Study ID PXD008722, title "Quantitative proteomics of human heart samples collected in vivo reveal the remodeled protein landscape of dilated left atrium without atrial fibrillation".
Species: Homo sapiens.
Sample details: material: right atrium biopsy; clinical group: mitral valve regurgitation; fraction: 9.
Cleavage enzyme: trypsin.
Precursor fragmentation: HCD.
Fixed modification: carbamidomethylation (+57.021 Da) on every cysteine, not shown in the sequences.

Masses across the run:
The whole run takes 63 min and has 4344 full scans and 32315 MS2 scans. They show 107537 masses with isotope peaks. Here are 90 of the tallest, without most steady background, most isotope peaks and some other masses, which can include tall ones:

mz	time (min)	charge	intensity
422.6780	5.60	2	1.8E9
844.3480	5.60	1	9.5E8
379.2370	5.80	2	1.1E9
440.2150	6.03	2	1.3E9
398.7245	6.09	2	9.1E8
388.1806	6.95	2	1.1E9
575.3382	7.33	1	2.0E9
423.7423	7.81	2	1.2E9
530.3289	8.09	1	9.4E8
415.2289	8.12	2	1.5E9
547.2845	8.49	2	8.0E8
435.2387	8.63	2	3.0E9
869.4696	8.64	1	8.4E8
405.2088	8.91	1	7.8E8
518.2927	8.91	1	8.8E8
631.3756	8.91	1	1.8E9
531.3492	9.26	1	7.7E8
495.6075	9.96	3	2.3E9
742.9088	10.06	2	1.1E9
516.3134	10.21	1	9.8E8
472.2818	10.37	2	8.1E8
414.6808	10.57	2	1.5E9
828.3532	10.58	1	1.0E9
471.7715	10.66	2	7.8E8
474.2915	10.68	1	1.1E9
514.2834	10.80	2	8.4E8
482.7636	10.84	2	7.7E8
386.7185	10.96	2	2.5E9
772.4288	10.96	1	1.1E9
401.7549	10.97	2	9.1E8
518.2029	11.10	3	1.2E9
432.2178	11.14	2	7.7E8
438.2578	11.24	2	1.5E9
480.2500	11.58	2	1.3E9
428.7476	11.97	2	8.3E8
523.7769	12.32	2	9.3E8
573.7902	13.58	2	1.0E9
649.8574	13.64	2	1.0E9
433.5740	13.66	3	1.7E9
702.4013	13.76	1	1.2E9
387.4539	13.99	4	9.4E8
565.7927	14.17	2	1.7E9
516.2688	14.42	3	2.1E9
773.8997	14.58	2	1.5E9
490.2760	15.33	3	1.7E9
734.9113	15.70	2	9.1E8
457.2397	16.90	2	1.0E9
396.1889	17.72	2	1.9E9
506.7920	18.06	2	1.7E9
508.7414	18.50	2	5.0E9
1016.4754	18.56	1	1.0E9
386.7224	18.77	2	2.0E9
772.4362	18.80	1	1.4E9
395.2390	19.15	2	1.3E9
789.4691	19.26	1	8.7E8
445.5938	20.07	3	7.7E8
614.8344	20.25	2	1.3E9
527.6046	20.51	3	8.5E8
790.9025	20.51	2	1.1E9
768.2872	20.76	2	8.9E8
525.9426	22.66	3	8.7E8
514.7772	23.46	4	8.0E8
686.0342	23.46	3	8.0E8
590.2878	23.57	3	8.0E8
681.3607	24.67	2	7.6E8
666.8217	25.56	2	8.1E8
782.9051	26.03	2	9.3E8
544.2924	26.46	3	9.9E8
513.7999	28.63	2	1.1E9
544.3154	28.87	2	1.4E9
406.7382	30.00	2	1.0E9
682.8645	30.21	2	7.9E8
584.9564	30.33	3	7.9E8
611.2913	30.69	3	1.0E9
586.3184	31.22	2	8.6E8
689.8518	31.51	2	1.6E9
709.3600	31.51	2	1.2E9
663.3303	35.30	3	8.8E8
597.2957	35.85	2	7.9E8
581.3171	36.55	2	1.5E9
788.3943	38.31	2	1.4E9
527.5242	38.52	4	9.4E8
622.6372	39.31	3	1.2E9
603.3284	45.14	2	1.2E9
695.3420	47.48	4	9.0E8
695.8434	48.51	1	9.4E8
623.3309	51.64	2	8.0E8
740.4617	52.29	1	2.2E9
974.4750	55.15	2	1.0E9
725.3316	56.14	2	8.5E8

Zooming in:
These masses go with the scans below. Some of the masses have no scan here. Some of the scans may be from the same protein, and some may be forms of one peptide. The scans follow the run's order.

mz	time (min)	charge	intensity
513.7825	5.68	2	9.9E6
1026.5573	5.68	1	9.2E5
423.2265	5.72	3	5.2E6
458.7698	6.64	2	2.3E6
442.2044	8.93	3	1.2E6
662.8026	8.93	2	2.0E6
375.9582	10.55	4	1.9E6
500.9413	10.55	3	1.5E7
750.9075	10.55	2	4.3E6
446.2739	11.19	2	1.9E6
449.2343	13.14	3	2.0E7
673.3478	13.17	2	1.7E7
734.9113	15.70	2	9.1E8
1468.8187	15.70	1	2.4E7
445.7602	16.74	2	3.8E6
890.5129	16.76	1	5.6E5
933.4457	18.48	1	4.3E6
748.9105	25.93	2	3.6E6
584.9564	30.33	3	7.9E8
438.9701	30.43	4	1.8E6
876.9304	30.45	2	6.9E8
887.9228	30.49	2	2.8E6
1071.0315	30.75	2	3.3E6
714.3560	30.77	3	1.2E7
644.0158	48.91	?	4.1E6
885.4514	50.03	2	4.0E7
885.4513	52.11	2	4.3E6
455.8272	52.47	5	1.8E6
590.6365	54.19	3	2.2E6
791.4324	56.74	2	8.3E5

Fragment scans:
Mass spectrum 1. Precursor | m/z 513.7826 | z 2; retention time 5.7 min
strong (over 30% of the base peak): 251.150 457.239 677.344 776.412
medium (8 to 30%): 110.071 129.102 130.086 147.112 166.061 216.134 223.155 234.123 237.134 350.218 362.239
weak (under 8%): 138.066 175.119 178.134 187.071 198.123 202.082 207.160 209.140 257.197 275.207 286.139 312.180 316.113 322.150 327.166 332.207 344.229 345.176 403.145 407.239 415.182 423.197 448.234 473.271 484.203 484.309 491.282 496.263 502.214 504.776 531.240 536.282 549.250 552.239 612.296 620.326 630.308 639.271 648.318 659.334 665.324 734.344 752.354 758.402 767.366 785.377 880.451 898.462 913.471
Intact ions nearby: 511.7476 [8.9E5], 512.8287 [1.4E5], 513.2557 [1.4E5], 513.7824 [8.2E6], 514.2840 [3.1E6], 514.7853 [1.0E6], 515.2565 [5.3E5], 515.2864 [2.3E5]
Top candidate: LHVGEESKK
Confidence: very high, 99%
Source protein: Phosphatidylinositol 5-phosphate 4-kinase type-2 beta (PIP4K2B, P78356)
Fragment assignments:
  147.112 y(1)
  275.207 y(2)
  362.239 y(3)
  491.282 y(4)
  620.326 y(5)
  677.344 y(6)
  776.412 y(7)
  913.471 y(8)
  457.239 y(8)²⁺
  251.150 b(2)
  350.218 b(3)
  407.239 b(4)
  536.282 b(5)
  665.324 b(6)
  752.354 b(7)
  880.451 b(8)
  129.102 y(1)-H2O
  130.086 y(1)-NH3
  257.197 y(2)-H2O
  344.229 y(3)-H2O
  473.271 y(4)-H2O
  659.334 y(6)-H2O
  758.402 y(7)-H2O
  448.234 y(8)-H2O²⁺
  332.207 b(3)-H2O
  734.344 b(7)-H2O
  223.155 a(2)
  504.776 parent-H2O²⁺
  187.071 internal GE
  198.123 internal SK-H2O
  209.140 internal HV-CO
  216.134 internal SK
  237.134 internal HV
  286.139 internal VGE
  316.113 internal GEE
  327.166 internal ESK-H2O
  345.176 internal ESK
  403.145 internal GEES
  415.182 internal VGEE
  423.197 internal HVGE
  110.071 imm. H

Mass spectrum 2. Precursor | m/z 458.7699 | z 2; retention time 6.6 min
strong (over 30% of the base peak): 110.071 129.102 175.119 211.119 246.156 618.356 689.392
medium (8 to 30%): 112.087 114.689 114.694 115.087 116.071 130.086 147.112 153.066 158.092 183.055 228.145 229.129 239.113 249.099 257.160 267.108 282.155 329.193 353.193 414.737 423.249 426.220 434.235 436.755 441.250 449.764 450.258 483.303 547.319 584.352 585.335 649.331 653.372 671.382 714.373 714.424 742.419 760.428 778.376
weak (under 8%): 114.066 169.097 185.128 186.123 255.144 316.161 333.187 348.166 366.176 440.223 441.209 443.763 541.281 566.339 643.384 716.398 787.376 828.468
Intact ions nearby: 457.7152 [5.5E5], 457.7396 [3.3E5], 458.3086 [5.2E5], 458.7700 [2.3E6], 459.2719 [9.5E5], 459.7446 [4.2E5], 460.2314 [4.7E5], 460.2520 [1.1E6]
Top candidate: ARAALTSAR
Confidence: very high, 99%
Source protein: 26S proteasome non-ATPase regulatory subunit 11 (PSMD11, O00231)
Fragment assignments:
  175.119 y(1)
  246.156 y(2)
  333.187 y(3)
  434.235 y(4)
  547.319 y(5)
  618.356 y(6)
  689.392 y(7)
  423.249 y(8)²⁺
  228.145 b(2)
  483.303 b(5)
  584.352 b(6)
  671.382 b(7)
  742.419 b(8)
  158.092 y(1)-NH3
  229.129 y(2)-NH3
  316.161 y(3)-NH3
  828.468 y(8)-NH3
  414.737 y(8)-NH3²⁺
  211.119 b(2)-NH3
  282.155 b(3)-NH3
  353.193 b(4)-NH3
  566.339 b(6)-H2O
  653.372 b(7)-H2O
  643.384 a(7)
  714.424 a(8)
  449.764 parent-H2O²⁺
  450.258 parent-NH3²⁺
  185.128 internal AL
  112.087 imm. R-NH3

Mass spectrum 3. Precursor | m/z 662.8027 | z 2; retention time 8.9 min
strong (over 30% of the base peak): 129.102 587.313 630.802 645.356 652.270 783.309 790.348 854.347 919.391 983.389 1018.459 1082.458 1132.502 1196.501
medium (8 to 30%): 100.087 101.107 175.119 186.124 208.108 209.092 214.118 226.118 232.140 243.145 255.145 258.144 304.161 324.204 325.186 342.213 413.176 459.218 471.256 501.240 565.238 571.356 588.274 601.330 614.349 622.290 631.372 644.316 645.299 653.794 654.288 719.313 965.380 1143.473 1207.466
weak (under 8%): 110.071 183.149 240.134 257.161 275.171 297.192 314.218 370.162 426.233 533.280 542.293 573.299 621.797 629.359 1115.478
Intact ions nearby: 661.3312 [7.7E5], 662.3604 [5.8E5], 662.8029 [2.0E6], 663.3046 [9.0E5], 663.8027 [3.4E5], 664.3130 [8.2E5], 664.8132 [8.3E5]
Top candidate: KNVEAMSGM[Oxidation]EGR
Confidence: very high, 99%
Source protein: Troponin I, slow skeletal muscle (TNNI1, P19237)
Fragment assignments:
  175.119 y(1)
  232.140 y(2)
  565.238 y(5)
  652.270 y(6)
  783.309 y(7)
  854.347 y(8)
  983.389 y(9)
  1082.458 y(10)
  1196.501 y(11)
  243.145 b(2)
  342.213 b(3)
  471.256 b(4)
  542.293 b(5)
  501.240 y(5)-CH4SO
  588.274 y(6)-CH4SO
  719.313 y(7)-CH4SO
  790.348 y(8)-CH4SO
  919.391 y(9)-CH4SO
  965.380 y(9)-H2O
  1018.459 y(10)-CH4SO
  1132.502 y(11)-CH4SO
  226.118 b(2)-NH3
  324.204 b(3)-H2O
  325.186 b(3)-NH3
  101.107 a(1)
  314.218 a(3)
  630.802 parent-CH4SO²⁺
  653.794 parent-H2O²⁺
  654.288 parent-NH3²⁺

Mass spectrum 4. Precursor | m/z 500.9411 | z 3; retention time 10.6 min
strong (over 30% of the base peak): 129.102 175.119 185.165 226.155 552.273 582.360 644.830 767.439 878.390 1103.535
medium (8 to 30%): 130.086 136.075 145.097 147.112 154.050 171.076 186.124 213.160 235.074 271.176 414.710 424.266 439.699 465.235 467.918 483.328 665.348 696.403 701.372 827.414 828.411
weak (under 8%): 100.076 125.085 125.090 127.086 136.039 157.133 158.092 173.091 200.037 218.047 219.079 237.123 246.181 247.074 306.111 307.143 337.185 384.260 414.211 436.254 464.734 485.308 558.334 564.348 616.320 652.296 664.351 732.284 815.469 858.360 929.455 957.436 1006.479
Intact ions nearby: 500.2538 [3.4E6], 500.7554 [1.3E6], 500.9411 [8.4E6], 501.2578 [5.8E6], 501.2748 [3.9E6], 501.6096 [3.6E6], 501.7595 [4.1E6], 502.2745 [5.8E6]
Top candidate: VLGKPKPEEM[Dioxidation]NVK
Confidence: high, 90%
Source protein: Myosin light chain 4 (MYL4, P12829)
Fragment assignments:
  147.112 y(1)
  246.181 y(2)
  652.296 y(5)
  878.390 y(7)
  439.699 y(7)²⁺
  1006.479 y(8)
  1103.535 y(9)
  552.273 y(9)²⁺
  616.320 y(10)²⁺
  644.830 y(11)²⁺
  701.372 y(12)²⁺
  467.918 y(12)³⁺
  213.160 b(2)
  129.102 y(1)-H2O
  130.086 y(1)-NH3
  185.165 a(2)
  732.284 internal PEEM[Dioxidation]NV

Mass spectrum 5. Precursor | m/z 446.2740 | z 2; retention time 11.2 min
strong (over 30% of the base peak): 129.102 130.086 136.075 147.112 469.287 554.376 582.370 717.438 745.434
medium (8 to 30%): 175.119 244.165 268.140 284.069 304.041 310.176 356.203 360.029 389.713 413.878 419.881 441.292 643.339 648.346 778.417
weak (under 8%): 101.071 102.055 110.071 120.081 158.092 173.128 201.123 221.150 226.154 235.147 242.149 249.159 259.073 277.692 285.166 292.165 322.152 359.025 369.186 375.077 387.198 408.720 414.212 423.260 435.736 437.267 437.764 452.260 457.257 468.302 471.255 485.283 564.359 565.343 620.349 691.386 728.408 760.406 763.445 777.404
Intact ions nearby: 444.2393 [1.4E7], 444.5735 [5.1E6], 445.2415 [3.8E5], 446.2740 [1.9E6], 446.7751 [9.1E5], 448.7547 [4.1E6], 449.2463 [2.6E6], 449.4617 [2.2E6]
Top candidate: QRAILYK
Confidence: high, 90%
Source protein: Large ribosomal subunit protein eL8 (RPL7A, P62424)
Fragment assignments:
  147.112 y(1)
  310.176 y(2)
  423.260 y(3)
  285.166 b(2)
  356.203 b(3)
  469.287 b(4)
  235.147 b(4)²⁺
  582.370 b(5)
  745.434 b(6)
  129.102 y(1)-H2O
  130.086 y(1)-NH3
  292.165 y(2)-H2O
  268.140 b(2)-NH3
  452.260 b(4)-NH3
  564.359 b(5)-H2O
  565.343 b(5)-NH3
  728.408 b(6)-NH3
  101.071 a(1)
  441.292 a(4)
  554.376 a(5)
  717.438 a(6)
  437.267 parent-H2O²⁺
  437.764 parent-NH3²⁺
  136.075 imm. Y

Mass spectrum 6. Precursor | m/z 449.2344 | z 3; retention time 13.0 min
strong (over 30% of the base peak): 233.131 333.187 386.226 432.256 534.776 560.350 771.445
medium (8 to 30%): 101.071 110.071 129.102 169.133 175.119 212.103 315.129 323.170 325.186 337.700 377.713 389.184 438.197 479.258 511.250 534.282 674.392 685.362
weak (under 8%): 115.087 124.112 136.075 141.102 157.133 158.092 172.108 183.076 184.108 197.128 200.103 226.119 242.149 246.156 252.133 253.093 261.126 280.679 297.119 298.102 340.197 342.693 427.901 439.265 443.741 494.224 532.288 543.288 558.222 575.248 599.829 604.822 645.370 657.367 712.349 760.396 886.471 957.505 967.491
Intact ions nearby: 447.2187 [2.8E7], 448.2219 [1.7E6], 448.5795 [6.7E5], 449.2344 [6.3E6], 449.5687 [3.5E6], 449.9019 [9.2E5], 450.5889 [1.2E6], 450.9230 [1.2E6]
Top candidate: M[Oxidation]LQADPNKVSAR
Confidence: very high, 99%
Source protein: RNA-splicing ligase RtcB homolog (RTCB, Q9Y3I0)
Fragment assignments:
  175.119 y(1)
  246.156 y(2)
  333.187 y(3)
  432.256 y(4)
  560.350 y(5)
  280.679 y(5)²⁺
  674.392 y(6)
  337.700 y(6)²⁺
  771.445 y(7)
  386.226 y(7)²⁺
  886.471 y(8)
  443.741 y(8)²⁺
  957.505 y(9)
  479.258 y(9)²⁺
  543.288 y(10)²⁺
  599.829 y(11)²⁺
  261.126 b(2)
  389.184 b(3)
  575.248 b(5)
  158.092 y(1)-NH3
  657.367 y(6)-NH3
  377.713 y(7)-NH3²⁺
  534.282 y(10)-H2O²⁺
  534.776 y(10)-NH3²⁺
  197.128 b(2)-CH4SO
  325.186 b(3)-CH4SO
  511.250 b(5)-CH4SO
  558.222 b(5)-NH3
  233.131 a(2)
  427.901 parent-CH4SO³⁺
  172.108 internal QA-CO
  184.108 internal PN-CO
  200.103 internal QA
  212.103 internal PN
  242.149 internal LQ
  315.129 internal QAD
  340.197 internal PNK
  439.265 internal PNKV
  101.071 imm. Q

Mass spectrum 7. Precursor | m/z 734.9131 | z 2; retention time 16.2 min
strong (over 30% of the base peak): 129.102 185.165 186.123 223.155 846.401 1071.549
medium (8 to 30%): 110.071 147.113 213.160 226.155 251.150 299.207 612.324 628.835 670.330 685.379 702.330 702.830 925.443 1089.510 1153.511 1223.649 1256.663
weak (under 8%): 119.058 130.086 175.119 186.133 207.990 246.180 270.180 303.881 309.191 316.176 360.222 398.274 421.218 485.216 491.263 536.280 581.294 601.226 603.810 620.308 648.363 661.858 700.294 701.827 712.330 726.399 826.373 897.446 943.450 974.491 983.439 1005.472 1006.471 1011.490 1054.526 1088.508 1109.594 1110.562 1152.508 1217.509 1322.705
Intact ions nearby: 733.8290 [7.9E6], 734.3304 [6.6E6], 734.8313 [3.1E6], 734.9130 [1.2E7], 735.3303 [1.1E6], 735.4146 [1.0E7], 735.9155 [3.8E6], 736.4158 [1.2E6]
Against scan 4, this peptide measures about 31.99 Da lighter. Recurring here: scan 4's b(2), y(1) and y(2). Moved by the same mass, divided by the ion's charge: scan 4's y(5) to 620.308, y(7) to 846.401, y(8) to 974.491, y(9) to 1071.549, y(9)²⁺ to 536.280.
Top candidate: VLGKPKPEEMNVK
Confidence: very high, 99%
Source protein: Myosin light chain 4 (MYL4, P12829)
Fragment assignments:
  147.113 y(1)
  246.180 y(2)
  360.222 y(3)
  491.263 y(4)
  620.308 y(5)
  846.401 y(7)
  974.491 y(8)
  1071.549 y(9)
  536.280 y(9)²⁺
  1256.663 y(11)
  628.835 y(11)²⁺
  685.379 y(12)²⁺
  213.160 b(2)
  270.180 b(3)
  398.274 b(4)
  1109.594 b(10)
  1223.649 b(11)
  612.324 b(11)²⁺
  1322.705 b(12)
  661.858 b(12)²⁺
  129.102 y(1)-H2O
  130.086 y(1)-NH3
  1054.526 y(9)-NH3
  603.810 b(11)-NH3²⁺
  185.165 a(2)
  726.399 parent-NH3²⁺
  186.123 internal GK
  226.155 internal KP
  299.207 internal LGK
  581.294 internal PKPEE
  601.226 internal PEEMN
  700.294 internal PEEMNV
  712.330 internal PKPEEM

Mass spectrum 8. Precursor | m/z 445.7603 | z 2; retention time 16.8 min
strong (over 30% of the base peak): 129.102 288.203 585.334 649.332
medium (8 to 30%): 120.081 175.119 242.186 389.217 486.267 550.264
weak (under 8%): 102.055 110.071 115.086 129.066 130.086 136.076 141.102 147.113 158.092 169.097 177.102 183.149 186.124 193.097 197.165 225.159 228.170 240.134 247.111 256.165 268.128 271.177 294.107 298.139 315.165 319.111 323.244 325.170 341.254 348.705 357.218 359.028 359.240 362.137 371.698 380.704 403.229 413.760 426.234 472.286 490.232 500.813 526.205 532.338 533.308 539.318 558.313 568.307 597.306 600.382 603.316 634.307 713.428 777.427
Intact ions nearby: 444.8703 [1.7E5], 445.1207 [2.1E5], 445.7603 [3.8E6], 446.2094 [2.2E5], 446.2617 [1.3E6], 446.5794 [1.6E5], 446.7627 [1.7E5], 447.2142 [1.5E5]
Top candidate: LKVM[Oxidation]DLR
Confidence: very high, 99%
Source protein: Troponin I, slow skeletal muscle (TNNI1, P19237)
Fragment assignments:
  175.119 y(1)
  288.203 y(2)
  403.229 y(3)
  550.264 y(4)
  649.332 y(5)
  325.170 y(5)²⁺
  777.427 y(6)
  389.217 y(6)²⁺
  242.186 b(2)
  341.254 b(3)
  603.316 b(5)
  158.092 y(1)-NH3
  271.177 y(2)-NH3
  486.267 y(4)-CH4SO
  585.334 y(5)-CH4SO
  713.428 y(6)-CH4SO
  357.218 y(6)-CH4SO²⁺
  380.704 y(6)-NH3²⁺
  225.159 b(2)-NH3
  323.244 b(3)-H2O
  539.318 b(5)-CH4SO
  413.760 parent-CH4SO²⁺
  228.170 internal KV
  247.111 internal VM[Oxidation]
  362.137 internal VM[Oxidation]D
  490.232 internal KVM[Oxidation]D

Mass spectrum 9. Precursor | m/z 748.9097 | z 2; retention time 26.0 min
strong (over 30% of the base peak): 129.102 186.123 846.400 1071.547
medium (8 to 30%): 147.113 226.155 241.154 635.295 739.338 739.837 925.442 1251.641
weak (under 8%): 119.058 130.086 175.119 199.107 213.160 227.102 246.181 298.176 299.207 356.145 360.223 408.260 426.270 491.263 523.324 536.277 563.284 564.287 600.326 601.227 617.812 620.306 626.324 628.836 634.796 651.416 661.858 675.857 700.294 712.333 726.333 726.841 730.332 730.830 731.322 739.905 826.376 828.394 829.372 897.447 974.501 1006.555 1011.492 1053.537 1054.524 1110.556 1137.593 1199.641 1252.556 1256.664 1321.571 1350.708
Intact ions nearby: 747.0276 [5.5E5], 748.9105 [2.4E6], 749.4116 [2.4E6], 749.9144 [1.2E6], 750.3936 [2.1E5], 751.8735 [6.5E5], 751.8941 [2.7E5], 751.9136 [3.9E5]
Compared with scan 7, the neutral mass is about 27.99 Da heavier. The peaks in common include scan 7's y(4), y(5), y(7), y(8), y(9), y(9)²⁺, y(11) and y(11)²⁺. Moved by the same mass: that scan's b(2) to 241.154, b(3) to 298.176, b(4) to 426.270, b(10) to 1137.593, b(11) to 1251.641.
Top candidate: [Formyl]-VLGKPKPEEMNVK
Confidence: high, 85%
Source protein: Myosin light chain 4 (MYL4, P12829)
Fragment assignments:
  147.113 y(1)
  246.181 y(2)
  360.223 y(3)
  491.263 y(4)
  620.306 y(5)
  846.400 y(7)
  974.501 y(8)
  1071.547 y(9)
  536.277 y(9)²⁺
  1199.641 y(10)
  600.326 y(10)²⁺
  1256.664 y(11)
  628.836 y(11)²⁺
  241.154 b(2)
  298.176 b(3)
  426.270 b(4)
  523.324 b(5)
  651.416 b(6)
  1006.555 b(9)
  1137.593 b(10)
  1251.641 b(11)
  626.324 b(11)²⁺
  1350.708 b(12)
  675.857 b(12)²⁺
  129.102 y(1)-H2O
  130.086 y(1)-NH3
  828.394 y(7)-H2O
  829.372 y(7)-NH3
  1053.537 y(9)-H2O
  1054.524 y(9)-NH3
  408.260 b(4)-H2O
  617.812 b(11)-NH3²⁺
  213.160 a(2)
  739.905 parent-H2O²⁺
  186.123 internal GK
  199.107 internal PE-CO
  226.155 internal KP
  227.102 internal PE
  299.207 internal LGK
  356.145 internal PEE
  601.227 internal PEEMN
  700.294 internal PEEMNV
  712.333 internal PKPEEM

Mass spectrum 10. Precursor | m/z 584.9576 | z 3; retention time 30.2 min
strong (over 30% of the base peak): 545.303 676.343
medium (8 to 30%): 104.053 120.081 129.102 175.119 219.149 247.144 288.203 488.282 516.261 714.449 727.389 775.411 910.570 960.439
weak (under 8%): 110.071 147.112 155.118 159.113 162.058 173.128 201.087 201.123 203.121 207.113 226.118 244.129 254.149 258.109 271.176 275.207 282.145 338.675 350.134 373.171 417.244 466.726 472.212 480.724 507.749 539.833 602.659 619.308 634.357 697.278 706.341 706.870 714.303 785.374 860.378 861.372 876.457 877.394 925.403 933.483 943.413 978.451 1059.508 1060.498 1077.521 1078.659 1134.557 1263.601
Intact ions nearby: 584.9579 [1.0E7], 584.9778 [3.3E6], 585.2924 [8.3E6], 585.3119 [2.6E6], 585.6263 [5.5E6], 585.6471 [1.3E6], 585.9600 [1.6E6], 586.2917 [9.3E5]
Top candidate: VFDKESNGTVMGAELR
Confidence: very high, 99%
Source protein: Myosin light chain 4 (MYL4, P12829)
Fragment assignments:
  175.119 y(1)
  288.203 y(2)
  417.244 y(3)
  488.282 y(4)
  545.303 y(5)
  676.343 y(6)
  338.675 y(6)²⁺
  775.411 y(7)
  876.457 y(8)
  933.483 y(9)
  1134.557 y(11)
  1263.601 y(12)
  247.144 b(2)
  619.308 b(5)
  706.341 b(6)
  978.451 b(9)
  1077.521 b(10)
  271.176 y(2)-NH3
  860.378 b(8)-NH3
  960.439 b(9)-H2O
  480.724 b(9)-H2O²⁺
  1059.508 b(10)-H2O
  1060.498 b(10)-NH3
  219.149 a(2)
  173.128 internal TV-CO
  201.087 internal AE
  201.123 internal TV
  244.129 internal DK
  258.109 internal GAE
  373.171 internal DKE
  104.053 imm. M
  120.081 imm. F

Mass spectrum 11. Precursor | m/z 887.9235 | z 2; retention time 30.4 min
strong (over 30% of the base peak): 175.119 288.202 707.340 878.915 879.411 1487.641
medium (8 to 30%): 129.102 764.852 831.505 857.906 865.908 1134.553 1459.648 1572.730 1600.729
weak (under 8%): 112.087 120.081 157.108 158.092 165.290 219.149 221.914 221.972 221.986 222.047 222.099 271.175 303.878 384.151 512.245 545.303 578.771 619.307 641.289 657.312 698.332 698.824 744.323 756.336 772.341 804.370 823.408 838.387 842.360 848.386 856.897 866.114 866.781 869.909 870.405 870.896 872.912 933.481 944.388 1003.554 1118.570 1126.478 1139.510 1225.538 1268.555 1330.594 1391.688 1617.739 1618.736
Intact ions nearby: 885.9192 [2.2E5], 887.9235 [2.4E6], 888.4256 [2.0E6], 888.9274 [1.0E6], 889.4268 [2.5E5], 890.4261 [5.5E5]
Relative to scan 10, this peptide measures about 21.98 Da heavier. Shared peaks include that scan's y(1), y(2), y(5), y(9) and y(11). Shifted by that mass: scan 10's b(5) to 641.289.
Top candidate: VFDKESNGTVMGAELR with a sodium ion in place of a proton (+21.982 Da); the site is not settled
Confidence: high, 90%
Source protein: Myosin light chain 4 (MYL4, P12829)
Fragment assignments:
  175.119 y(1)
  288.202 y(2)
  545.303 y(5)
  933.481 y(9)
  1134.553 y(11)
  1391.688 y(13)
  764.852 y(14)²⁺
  838.387 y(15)²⁺
  384.151 b(3)
  512.245 b(4)
  641.289 b(5)
  842.360 b(7)
  1487.641 b(14)
  744.323 b(14)²⁺
  1600.729 b(15)
  157.108 y(1)-H2O
  158.092 y(1)-NH3
  271.175 y(2)-NH3
  756.336 y(14)-NH3²⁺
  219.149 a(2)
  1459.648 a(14)
  1572.730 a(15)
  878.915 parent-H2O²⁺
  879.411 parent-NH3²⁺
  112.087 imm. R-NH3
  120.081 imm. F

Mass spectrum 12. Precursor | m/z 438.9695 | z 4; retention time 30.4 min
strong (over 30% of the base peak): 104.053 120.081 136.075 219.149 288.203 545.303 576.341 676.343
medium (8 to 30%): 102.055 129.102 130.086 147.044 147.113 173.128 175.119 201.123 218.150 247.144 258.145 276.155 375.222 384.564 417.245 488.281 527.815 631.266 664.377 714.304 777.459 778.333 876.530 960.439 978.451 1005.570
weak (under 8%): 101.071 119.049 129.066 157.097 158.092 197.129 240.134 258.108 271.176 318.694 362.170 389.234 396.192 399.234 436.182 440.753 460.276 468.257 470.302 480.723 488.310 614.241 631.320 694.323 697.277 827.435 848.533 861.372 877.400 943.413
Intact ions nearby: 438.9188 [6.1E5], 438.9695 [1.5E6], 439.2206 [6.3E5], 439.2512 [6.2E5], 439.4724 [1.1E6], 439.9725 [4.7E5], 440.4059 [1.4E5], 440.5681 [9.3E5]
Same neutral mass as scan 10, in a different charge state and at about the same time. Shared peaks include scan 10's b(2), b(9), y(1), y(2), y(3), y(4), y(5) and y(6).
Top candidate: VFDKESNGTVMGAELR
Confidence: very high, 99%
Source protein: Myosin light chain 4 (MYL4, P12829)
Fragment assignments:
  175.119 y(1)
  288.203 y(2)
  417.245 y(3)
  488.281 y(4)
  545.303 y(5)
  676.343 y(6)
  247.144 b(2)
  362.170 b(3)
  877.400 b(8)
  978.451 b(9)
  158.092 y(1)-NH3
  271.176 y(2)-NH3
  399.234 y(3)-H2O
  960.439 b(9)-H2O
  480.723 b(9)-H2O²⁺
  219.149 a(2)
  101.071 internal GA-CO
  129.066 internal GA
  173.128 internal TV-CO
  201.123 internal TV
  240.134 internal KE-H2O
  258.108 internal GAE
  258.145 internal KE
  102.055 imm. E
  104.053 imm. M
  120.081 imm. F

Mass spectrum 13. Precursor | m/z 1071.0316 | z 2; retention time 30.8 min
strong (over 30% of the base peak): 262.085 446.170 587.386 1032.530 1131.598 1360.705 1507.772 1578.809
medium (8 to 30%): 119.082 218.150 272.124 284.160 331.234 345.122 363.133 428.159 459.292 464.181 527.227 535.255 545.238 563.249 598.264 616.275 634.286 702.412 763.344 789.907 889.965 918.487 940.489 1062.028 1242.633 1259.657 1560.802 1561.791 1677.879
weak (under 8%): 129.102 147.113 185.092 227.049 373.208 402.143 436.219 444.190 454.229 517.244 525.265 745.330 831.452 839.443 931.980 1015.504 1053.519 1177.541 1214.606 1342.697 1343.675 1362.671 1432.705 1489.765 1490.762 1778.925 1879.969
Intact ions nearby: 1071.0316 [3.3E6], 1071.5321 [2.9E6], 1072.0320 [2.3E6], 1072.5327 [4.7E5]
Top candidate: TCTTVAFTQVNSEDKGALAK
Confidence: very high, 99%
Source protein: Large ribosomal subunit protein eL8 (RPL7A, P62424)
Fragment assignments:
  147.113 y(1)
  218.150 y(2)
  331.234 y(3)
  459.292 y(5)
  587.386 y(6)
  702.412 y(7)
  831.452 y(8)
  918.487 y(9)
  1032.530 y(10)
  1131.598 y(11)
  1259.657 y(12)
  1360.705 y(13)
  1507.772 y(14)
  1578.809 y(15)
  789.907 y(15)²⁺
  1677.879 y(16)
  839.443 y(16)²⁺
  1778.925 y(17)
  889.965 y(17)²⁺
  1879.969 y(18)
  940.489 y(18)²⁺
  262.085 b(2)
  363.133 b(3)
  464.181 b(4)
  563.249 b(5)
  634.286 b(6)
  129.102 y(1)-H2O
  1015.504 y(10)-NH3
  1242.633 y(12)-NH3
  1342.697 y(13)-H2O
  1343.675 y(13)-NH3
  1489.765 y(14)-H2O
  1560.802 y(15)-H2O
  1561.791 y(15)-NH3
  931.980 y(18)-NH3²⁺
  345.122 b(3)-H2O
  446.170 b(4)-H2O
  545.238 b(5)-H2O
  616.275 b(6)-H2O
  763.344 b(7)-H2O
  535.255 a(5)
  1062.028 parent-H2O²⁺
  373.208 internal TTVA
  1490.762 y(14)-H2O+i

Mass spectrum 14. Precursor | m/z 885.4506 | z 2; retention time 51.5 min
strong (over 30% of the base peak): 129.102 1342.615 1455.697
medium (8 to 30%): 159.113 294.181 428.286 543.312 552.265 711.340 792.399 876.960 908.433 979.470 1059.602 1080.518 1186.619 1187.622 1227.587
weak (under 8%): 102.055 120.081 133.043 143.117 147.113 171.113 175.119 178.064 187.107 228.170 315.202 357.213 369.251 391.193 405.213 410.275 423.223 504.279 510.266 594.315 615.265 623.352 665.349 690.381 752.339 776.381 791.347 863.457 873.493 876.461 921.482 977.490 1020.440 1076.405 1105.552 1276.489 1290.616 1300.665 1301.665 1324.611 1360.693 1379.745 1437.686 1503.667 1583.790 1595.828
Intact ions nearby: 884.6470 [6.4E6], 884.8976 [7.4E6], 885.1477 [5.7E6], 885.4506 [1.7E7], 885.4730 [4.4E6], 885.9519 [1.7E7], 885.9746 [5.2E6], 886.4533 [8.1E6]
Top candidate: SVKIDFTADQIEEFK
Confidence: very high, 99%
Source protein: Myosin light chain 4 (MYL4, P12829)
Fragment assignments:
  147.113 y(1)
  294.181 y(2)
  423.223 y(3)
  552.265 y(4)
  665.349 y(5)
  908.433 y(7)
  979.470 y(8)
  1080.518 y(9)
  1227.587 y(10)
  1342.615 y(11)
  1455.697 y(12)
  1583.790 y(13)
  792.399 y(13)²⁺
  187.107 b(2)
  315.202 b(3)
  428.286 b(4)
  543.312 b(5)
  690.381 b(6)
  977.490 b(9)
  1105.552 b(10)
  129.102 y(1)-H2O
  405.213 y(3)-H2O
  776.381 y(6)-NH3
  1324.611 y(11)-H2O
  1437.686 y(12)-H2O
  410.275 b(4)-H2O
  159.113 a(2)
  228.170 internal VK
  357.213 internal KID
  504.279 internal KIDF
  102.055 imm. E
  120.081 imm. F

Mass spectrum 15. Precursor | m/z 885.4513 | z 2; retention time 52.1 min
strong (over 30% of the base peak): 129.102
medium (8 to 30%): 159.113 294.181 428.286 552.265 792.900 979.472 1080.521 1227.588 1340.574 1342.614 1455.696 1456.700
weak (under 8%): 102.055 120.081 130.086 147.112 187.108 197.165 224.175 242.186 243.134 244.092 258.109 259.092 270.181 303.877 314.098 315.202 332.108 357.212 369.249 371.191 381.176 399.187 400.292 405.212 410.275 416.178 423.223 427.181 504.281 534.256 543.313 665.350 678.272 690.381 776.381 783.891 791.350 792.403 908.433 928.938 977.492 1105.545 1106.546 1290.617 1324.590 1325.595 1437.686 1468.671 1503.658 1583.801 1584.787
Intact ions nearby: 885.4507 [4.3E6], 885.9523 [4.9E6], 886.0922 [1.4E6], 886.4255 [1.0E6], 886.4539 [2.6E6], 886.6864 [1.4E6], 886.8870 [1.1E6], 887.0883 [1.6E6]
The same precursor as scan 14. The peaks in common include that scan's y(7), y(8), y(9), y(10), y(11), y(12), y(13) and y(13)²⁺.
Top candidate: SVKIDFTADQIEEFK
Confidence: very high, 99%
Source protein: Myosin light chain 4 (MYL4, P12829)
Fragment assignments:
  147.112 y(1)
  294.181 y(2)
  423.223 y(3)
  552.265 y(4)
  665.350 y(5)
  908.433 y(7)
  979.472 y(8)
  1080.521 y(9)
  1227.588 y(10)
  1342.614 y(11)
  1455.696 y(12)
  1583.801 y(13)
  792.403 y(13)²⁺
  187.108 b(2)
  315.202 b(3)
  428.286 b(4)
  543.313 b(5)
  690.381 b(6)
  977.492 b(9)
  1105.545 b(10)
  129.102 y(1)-H2O
  130.086 y(1)-NH3
  405.212 y(3)-H2O
  534.256 y(4)-H2O
  776.381 y(6)-NH3
  1325.595 y(11)-NH3
  1437.686 y(12)-H2O
  783.891 y(13)-NH3²⁺
  410.275 b(4)-H2O
  159.113 a(2)
  400.292 a(4)
  242.186 internal KI
  243.134 internal IE
  244.092 internal DQ
  259.092 internal EE
  357.212 internal KID
  371.191 internal QIE
  416.178 internal TADQ
  504.281 internal KIDF
  102.055 imm. E
  120.081 imm. F
  792.900 y(13)²⁺+i
  1456.700 y(12)+i

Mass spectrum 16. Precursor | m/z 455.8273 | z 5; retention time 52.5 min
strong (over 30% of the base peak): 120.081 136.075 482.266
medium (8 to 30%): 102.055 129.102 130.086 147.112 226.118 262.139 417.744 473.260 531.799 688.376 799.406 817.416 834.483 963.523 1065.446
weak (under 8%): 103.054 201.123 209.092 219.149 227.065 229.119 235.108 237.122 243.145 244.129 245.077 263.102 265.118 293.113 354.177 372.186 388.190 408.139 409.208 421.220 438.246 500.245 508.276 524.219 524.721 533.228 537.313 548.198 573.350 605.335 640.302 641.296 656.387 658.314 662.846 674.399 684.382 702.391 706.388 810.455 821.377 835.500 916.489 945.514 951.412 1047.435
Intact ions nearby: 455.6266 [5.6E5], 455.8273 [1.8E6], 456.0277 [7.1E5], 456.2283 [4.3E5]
Top candidate: NKEQGTYEDFVEGLRVFDK as its M+1 isotope
Confidence: very high, 99%
Source protein: Myosin light chain 4 (MYL4, P12829)
Fragment assignments:
  147.112 y(1)
  262.139 y(2)
  409.208 y(3)
  508.276 y(4)
  834.483 y(7)
  417.744 y(7)²⁺
  963.523 y(8)
  482.266 y(8)²⁺
  531.799 y(9)²⁺
  605.335 y(10)²⁺
  662.846 y(11)²⁺
  243.145 b(2)
  372.186 b(3)
  500.245 b(4)
  658.314 b(6)
  821.377 b(7)
  1065.446 b(9)
  533.228 b(9)²⁺
  129.102 y(1)-H2O
  130.086 y(1)-NH3
  244.129 y(2)-H2O
  945.514 y(8)-H2O
  473.260 y(8)-H2O²⁺
  226.118 b(2)-NH3
  354.177 b(3)-H2O
  640.302 b(6)-H2O
  1047.435 b(9)-H2O
  524.219 b(9)-H2O²⁺
  201.123 internal VE-CO
  227.065 internal ED-H2O
  229.119 internal VE
  235.108 internal DF-CO
  237.122 internal TY-CO
  245.077 internal ED
  263.102 internal DF
  265.118 internal TY
  293.113 internal YE
  408.139 internal YED
  102.055 imm. E
  120.081 imm. F
  136.075 imm. Y
  524.721 b(9)-H2O²⁺+i

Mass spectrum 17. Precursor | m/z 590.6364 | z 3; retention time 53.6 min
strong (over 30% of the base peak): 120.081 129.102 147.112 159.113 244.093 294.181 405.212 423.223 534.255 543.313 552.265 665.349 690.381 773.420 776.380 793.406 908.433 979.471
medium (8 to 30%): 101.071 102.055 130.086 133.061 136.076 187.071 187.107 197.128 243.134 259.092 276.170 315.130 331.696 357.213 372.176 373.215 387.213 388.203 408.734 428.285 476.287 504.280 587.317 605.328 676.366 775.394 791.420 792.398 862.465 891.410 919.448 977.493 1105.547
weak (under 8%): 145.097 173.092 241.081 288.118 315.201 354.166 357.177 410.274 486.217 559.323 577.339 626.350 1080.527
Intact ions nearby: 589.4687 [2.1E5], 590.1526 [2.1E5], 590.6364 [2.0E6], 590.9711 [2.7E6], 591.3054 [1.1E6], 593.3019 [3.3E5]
The same neutral mass as scan 15, at another charge, but 2 min later. Shared peaks include that scan's y(2), y(3), y(4), y(5), y(7), y(8), y(9) and y(13)²⁺.
Top candidate: SVKIDFTADQIEEFK
Confidence: very high, 99%
Source protein: Myosin light chain 4 (MYL4, P12829)
Fragment assignments:
  147.112 y(1)
  294.181 y(2)
  423.223 y(3)
  552.265 y(4)
  665.349 y(5)
  793.406 y(6)
  908.433 y(7)
  979.471 y(8)
  1080.527 y(9)
  792.398 y(13)²⁺
  187.107 b(2)
  315.201 b(3)
  428.285 b(4)
  543.313 b(5)
  690.381 b(6)
  862.465 b(8)
  977.493 b(9)
  1105.547 b(10)
  129.102 y(1)-H2O
  130.086 y(1)-NH3
  276.170 y(2)-H2O
  405.212 y(3)-H2O
  534.255 y(4)-H2O
  775.394 y(6)-H2O
  776.380 y(6)-NH3
  388.203 y(6)-H2O²⁺
  891.410 y(7)-NH3
  410.274 b(4)-H2O
  773.420 b(7)-H2O
  387.213 b(7)-H2O²⁺
  159.113 a(2)
  145.097 internal TA-CO
  173.092 internal TA
  187.071 internal AD
  241.081 internal EE-H2O
  243.134 internal IE
  244.093 internal DQ
  259.092 internal EE
  288.118 internal TAD
  315.130 internal ADQ
  354.166 internal IEE-H2O
  357.177 internal DQI
  357.213 internal KID
  372.176 internal IEE
  486.217 internal DQIE
  504.280 internal KIDF
  101.071 imm. Q
  102.055 imm. E
  120.081 imm. F

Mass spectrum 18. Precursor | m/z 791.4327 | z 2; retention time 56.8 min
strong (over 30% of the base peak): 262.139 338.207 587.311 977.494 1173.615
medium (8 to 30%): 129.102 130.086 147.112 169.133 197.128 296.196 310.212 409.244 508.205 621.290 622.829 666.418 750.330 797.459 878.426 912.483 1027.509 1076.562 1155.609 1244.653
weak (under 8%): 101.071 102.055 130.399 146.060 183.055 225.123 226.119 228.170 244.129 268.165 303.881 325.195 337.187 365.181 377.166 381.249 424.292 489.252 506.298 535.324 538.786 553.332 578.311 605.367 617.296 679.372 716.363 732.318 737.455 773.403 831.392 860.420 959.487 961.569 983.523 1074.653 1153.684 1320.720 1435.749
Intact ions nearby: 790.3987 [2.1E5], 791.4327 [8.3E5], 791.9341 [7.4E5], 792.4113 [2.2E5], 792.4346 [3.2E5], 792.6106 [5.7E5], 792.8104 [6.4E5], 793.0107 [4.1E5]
Top candidate: [Gln->pyro-Glu]-QILAPVVKEIMDDK
Confidence: very high, 99%
Source protein: Ras GTPase-activating-like protein IQGAP1 (IQGAP1, P46940)
Fragment assignments:
  147.112 y(1)
  262.139 y(2)
  377.166 y(3)
  508.205 y(4)
  621.290 y(5)
  750.330 y(6)
  878.426 y(7)
  977.494 y(8)
  489.252 y(8)²⁺
  1076.562 y(9)
  538.786 y(9)²⁺
  1173.615 y(10)
  587.311 y(10)²⁺
  1244.653 y(11)
  622.829 y(11)²⁺
  679.372 y(12)²⁺
  225.123 b(2)
  338.207 b(3)
  409.244 b(4)
  506.298 b(5)
  605.367 b(6)
  961.569 b(9)
  1074.653 b(10)
  1320.720 b(12)
  1435.749 b(13)
  129.102 y(1)-H2O
  130.086 y(1)-NH3
  244.129 y(2)-H2O
  732.318 y(6)-H2O
  860.420 y(7)-H2O
  959.487 y(8)-H2O
  1155.609 y(10)-H2O
  578.311 y(10)-H2O²⁺
  197.128 a(2)
  310.212 a(3)
  381.249 a(4)
  228.170 internal VK
  268.165 internal APV
  296.196 internal PVV
  424.292 internal PVVK
  553.332 internal PVVKE
  666.418 internal PVVKEI
  101.071 imm. Q
  102.055 imm. E

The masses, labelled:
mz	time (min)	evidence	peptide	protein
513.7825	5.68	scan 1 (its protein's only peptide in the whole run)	LHVGEESKK	PIP4K2B (rests on one peptide)
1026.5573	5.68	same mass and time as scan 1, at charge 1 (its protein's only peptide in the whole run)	LHVGEESKK	PIP4K2B (rests on one peptide)
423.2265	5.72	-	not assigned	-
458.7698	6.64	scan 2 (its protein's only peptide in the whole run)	ARAALTSAR	PSMD11 (rests on one peptide)
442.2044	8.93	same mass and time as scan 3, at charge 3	KNVEAMSGM[Oxidation]EGR	TNNI1
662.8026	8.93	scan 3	KNVEAMSGM[Oxidation]EGR	TNNI1
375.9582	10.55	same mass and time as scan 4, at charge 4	VLGKPKPEEM[Dioxidation]NVK	MYL4
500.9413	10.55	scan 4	VLGKPKPEEM[Dioxidation]NVK	MYL4
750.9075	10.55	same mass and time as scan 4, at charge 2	VLGKPKPEEM[Dioxidation]NVK	MYL4
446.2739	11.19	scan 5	QRAILYK	RPL7A
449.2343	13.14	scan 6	M[Oxidation]LQADPNKVSAR	RTCB
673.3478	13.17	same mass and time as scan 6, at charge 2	M[Oxidation]LQADPNKVSAR	RTCB
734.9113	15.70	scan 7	VLGKPKPEEMNVK	MYL4
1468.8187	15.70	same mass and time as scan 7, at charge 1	VLGKPKPEEMNVK	MYL4
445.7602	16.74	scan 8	LKVM[Oxidation]DLR	TNNI1
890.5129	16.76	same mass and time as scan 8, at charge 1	LKVM[Oxidation]DLR	TNNI1
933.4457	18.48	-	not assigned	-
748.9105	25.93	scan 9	[Formyl]-VLGKPKPEEMNVK	MYL4
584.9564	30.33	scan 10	VFDKESNGTVMGAELR	MYL4
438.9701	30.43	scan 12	VFDKESNGTVMGAELR	MYL4
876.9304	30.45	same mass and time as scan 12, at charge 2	VFDKESNGTVMGAELR	MYL4
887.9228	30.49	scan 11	VFDKESNGTVMGAELR with a sodium ion in place of a proton (+21.982 Da); the site is not settled	MYL4
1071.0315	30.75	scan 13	TCTTVAFTQVNSEDKGALAK	RPL7A
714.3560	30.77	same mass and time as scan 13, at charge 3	TCTTVAFTQVNSEDKGALAK	RPL7A
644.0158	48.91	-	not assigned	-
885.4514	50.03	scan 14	SVKIDFTADQIEEFK	MYL4
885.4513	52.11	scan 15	SVKIDFTADQIEEFK	MYL4
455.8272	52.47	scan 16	NKEQGTYEDFVEGLRVFDK as its M+1 isotope	MYL4
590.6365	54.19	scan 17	SVKIDFTADQIEEFK	MYL4
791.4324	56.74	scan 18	[Gln->pyro-Glu]-QILAPVVKEIMDDK	IQGAP1

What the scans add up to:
- Scans 3 and 8: 2 peptides of Troponin I, slow skeletal muscle (TNNI1, P19237). These scans cover residues 99-105 and 163-174 of its 187 residues.
- Scans 4, 7, 9, 10, 11, 12, 14, 15, 16 and 17: 4 peptides of Myosin light chain 4 (MYL4, P12829). These scans cover residues 43-57, 97-109 and 126-156 of its 197 residues.
- Scans 5 and 13: 2 peptides of Large ribosomal subunit protein eL8 (RPL7A, P62424). These scans cover residues 66-72 and 198-217 of its 266 residues.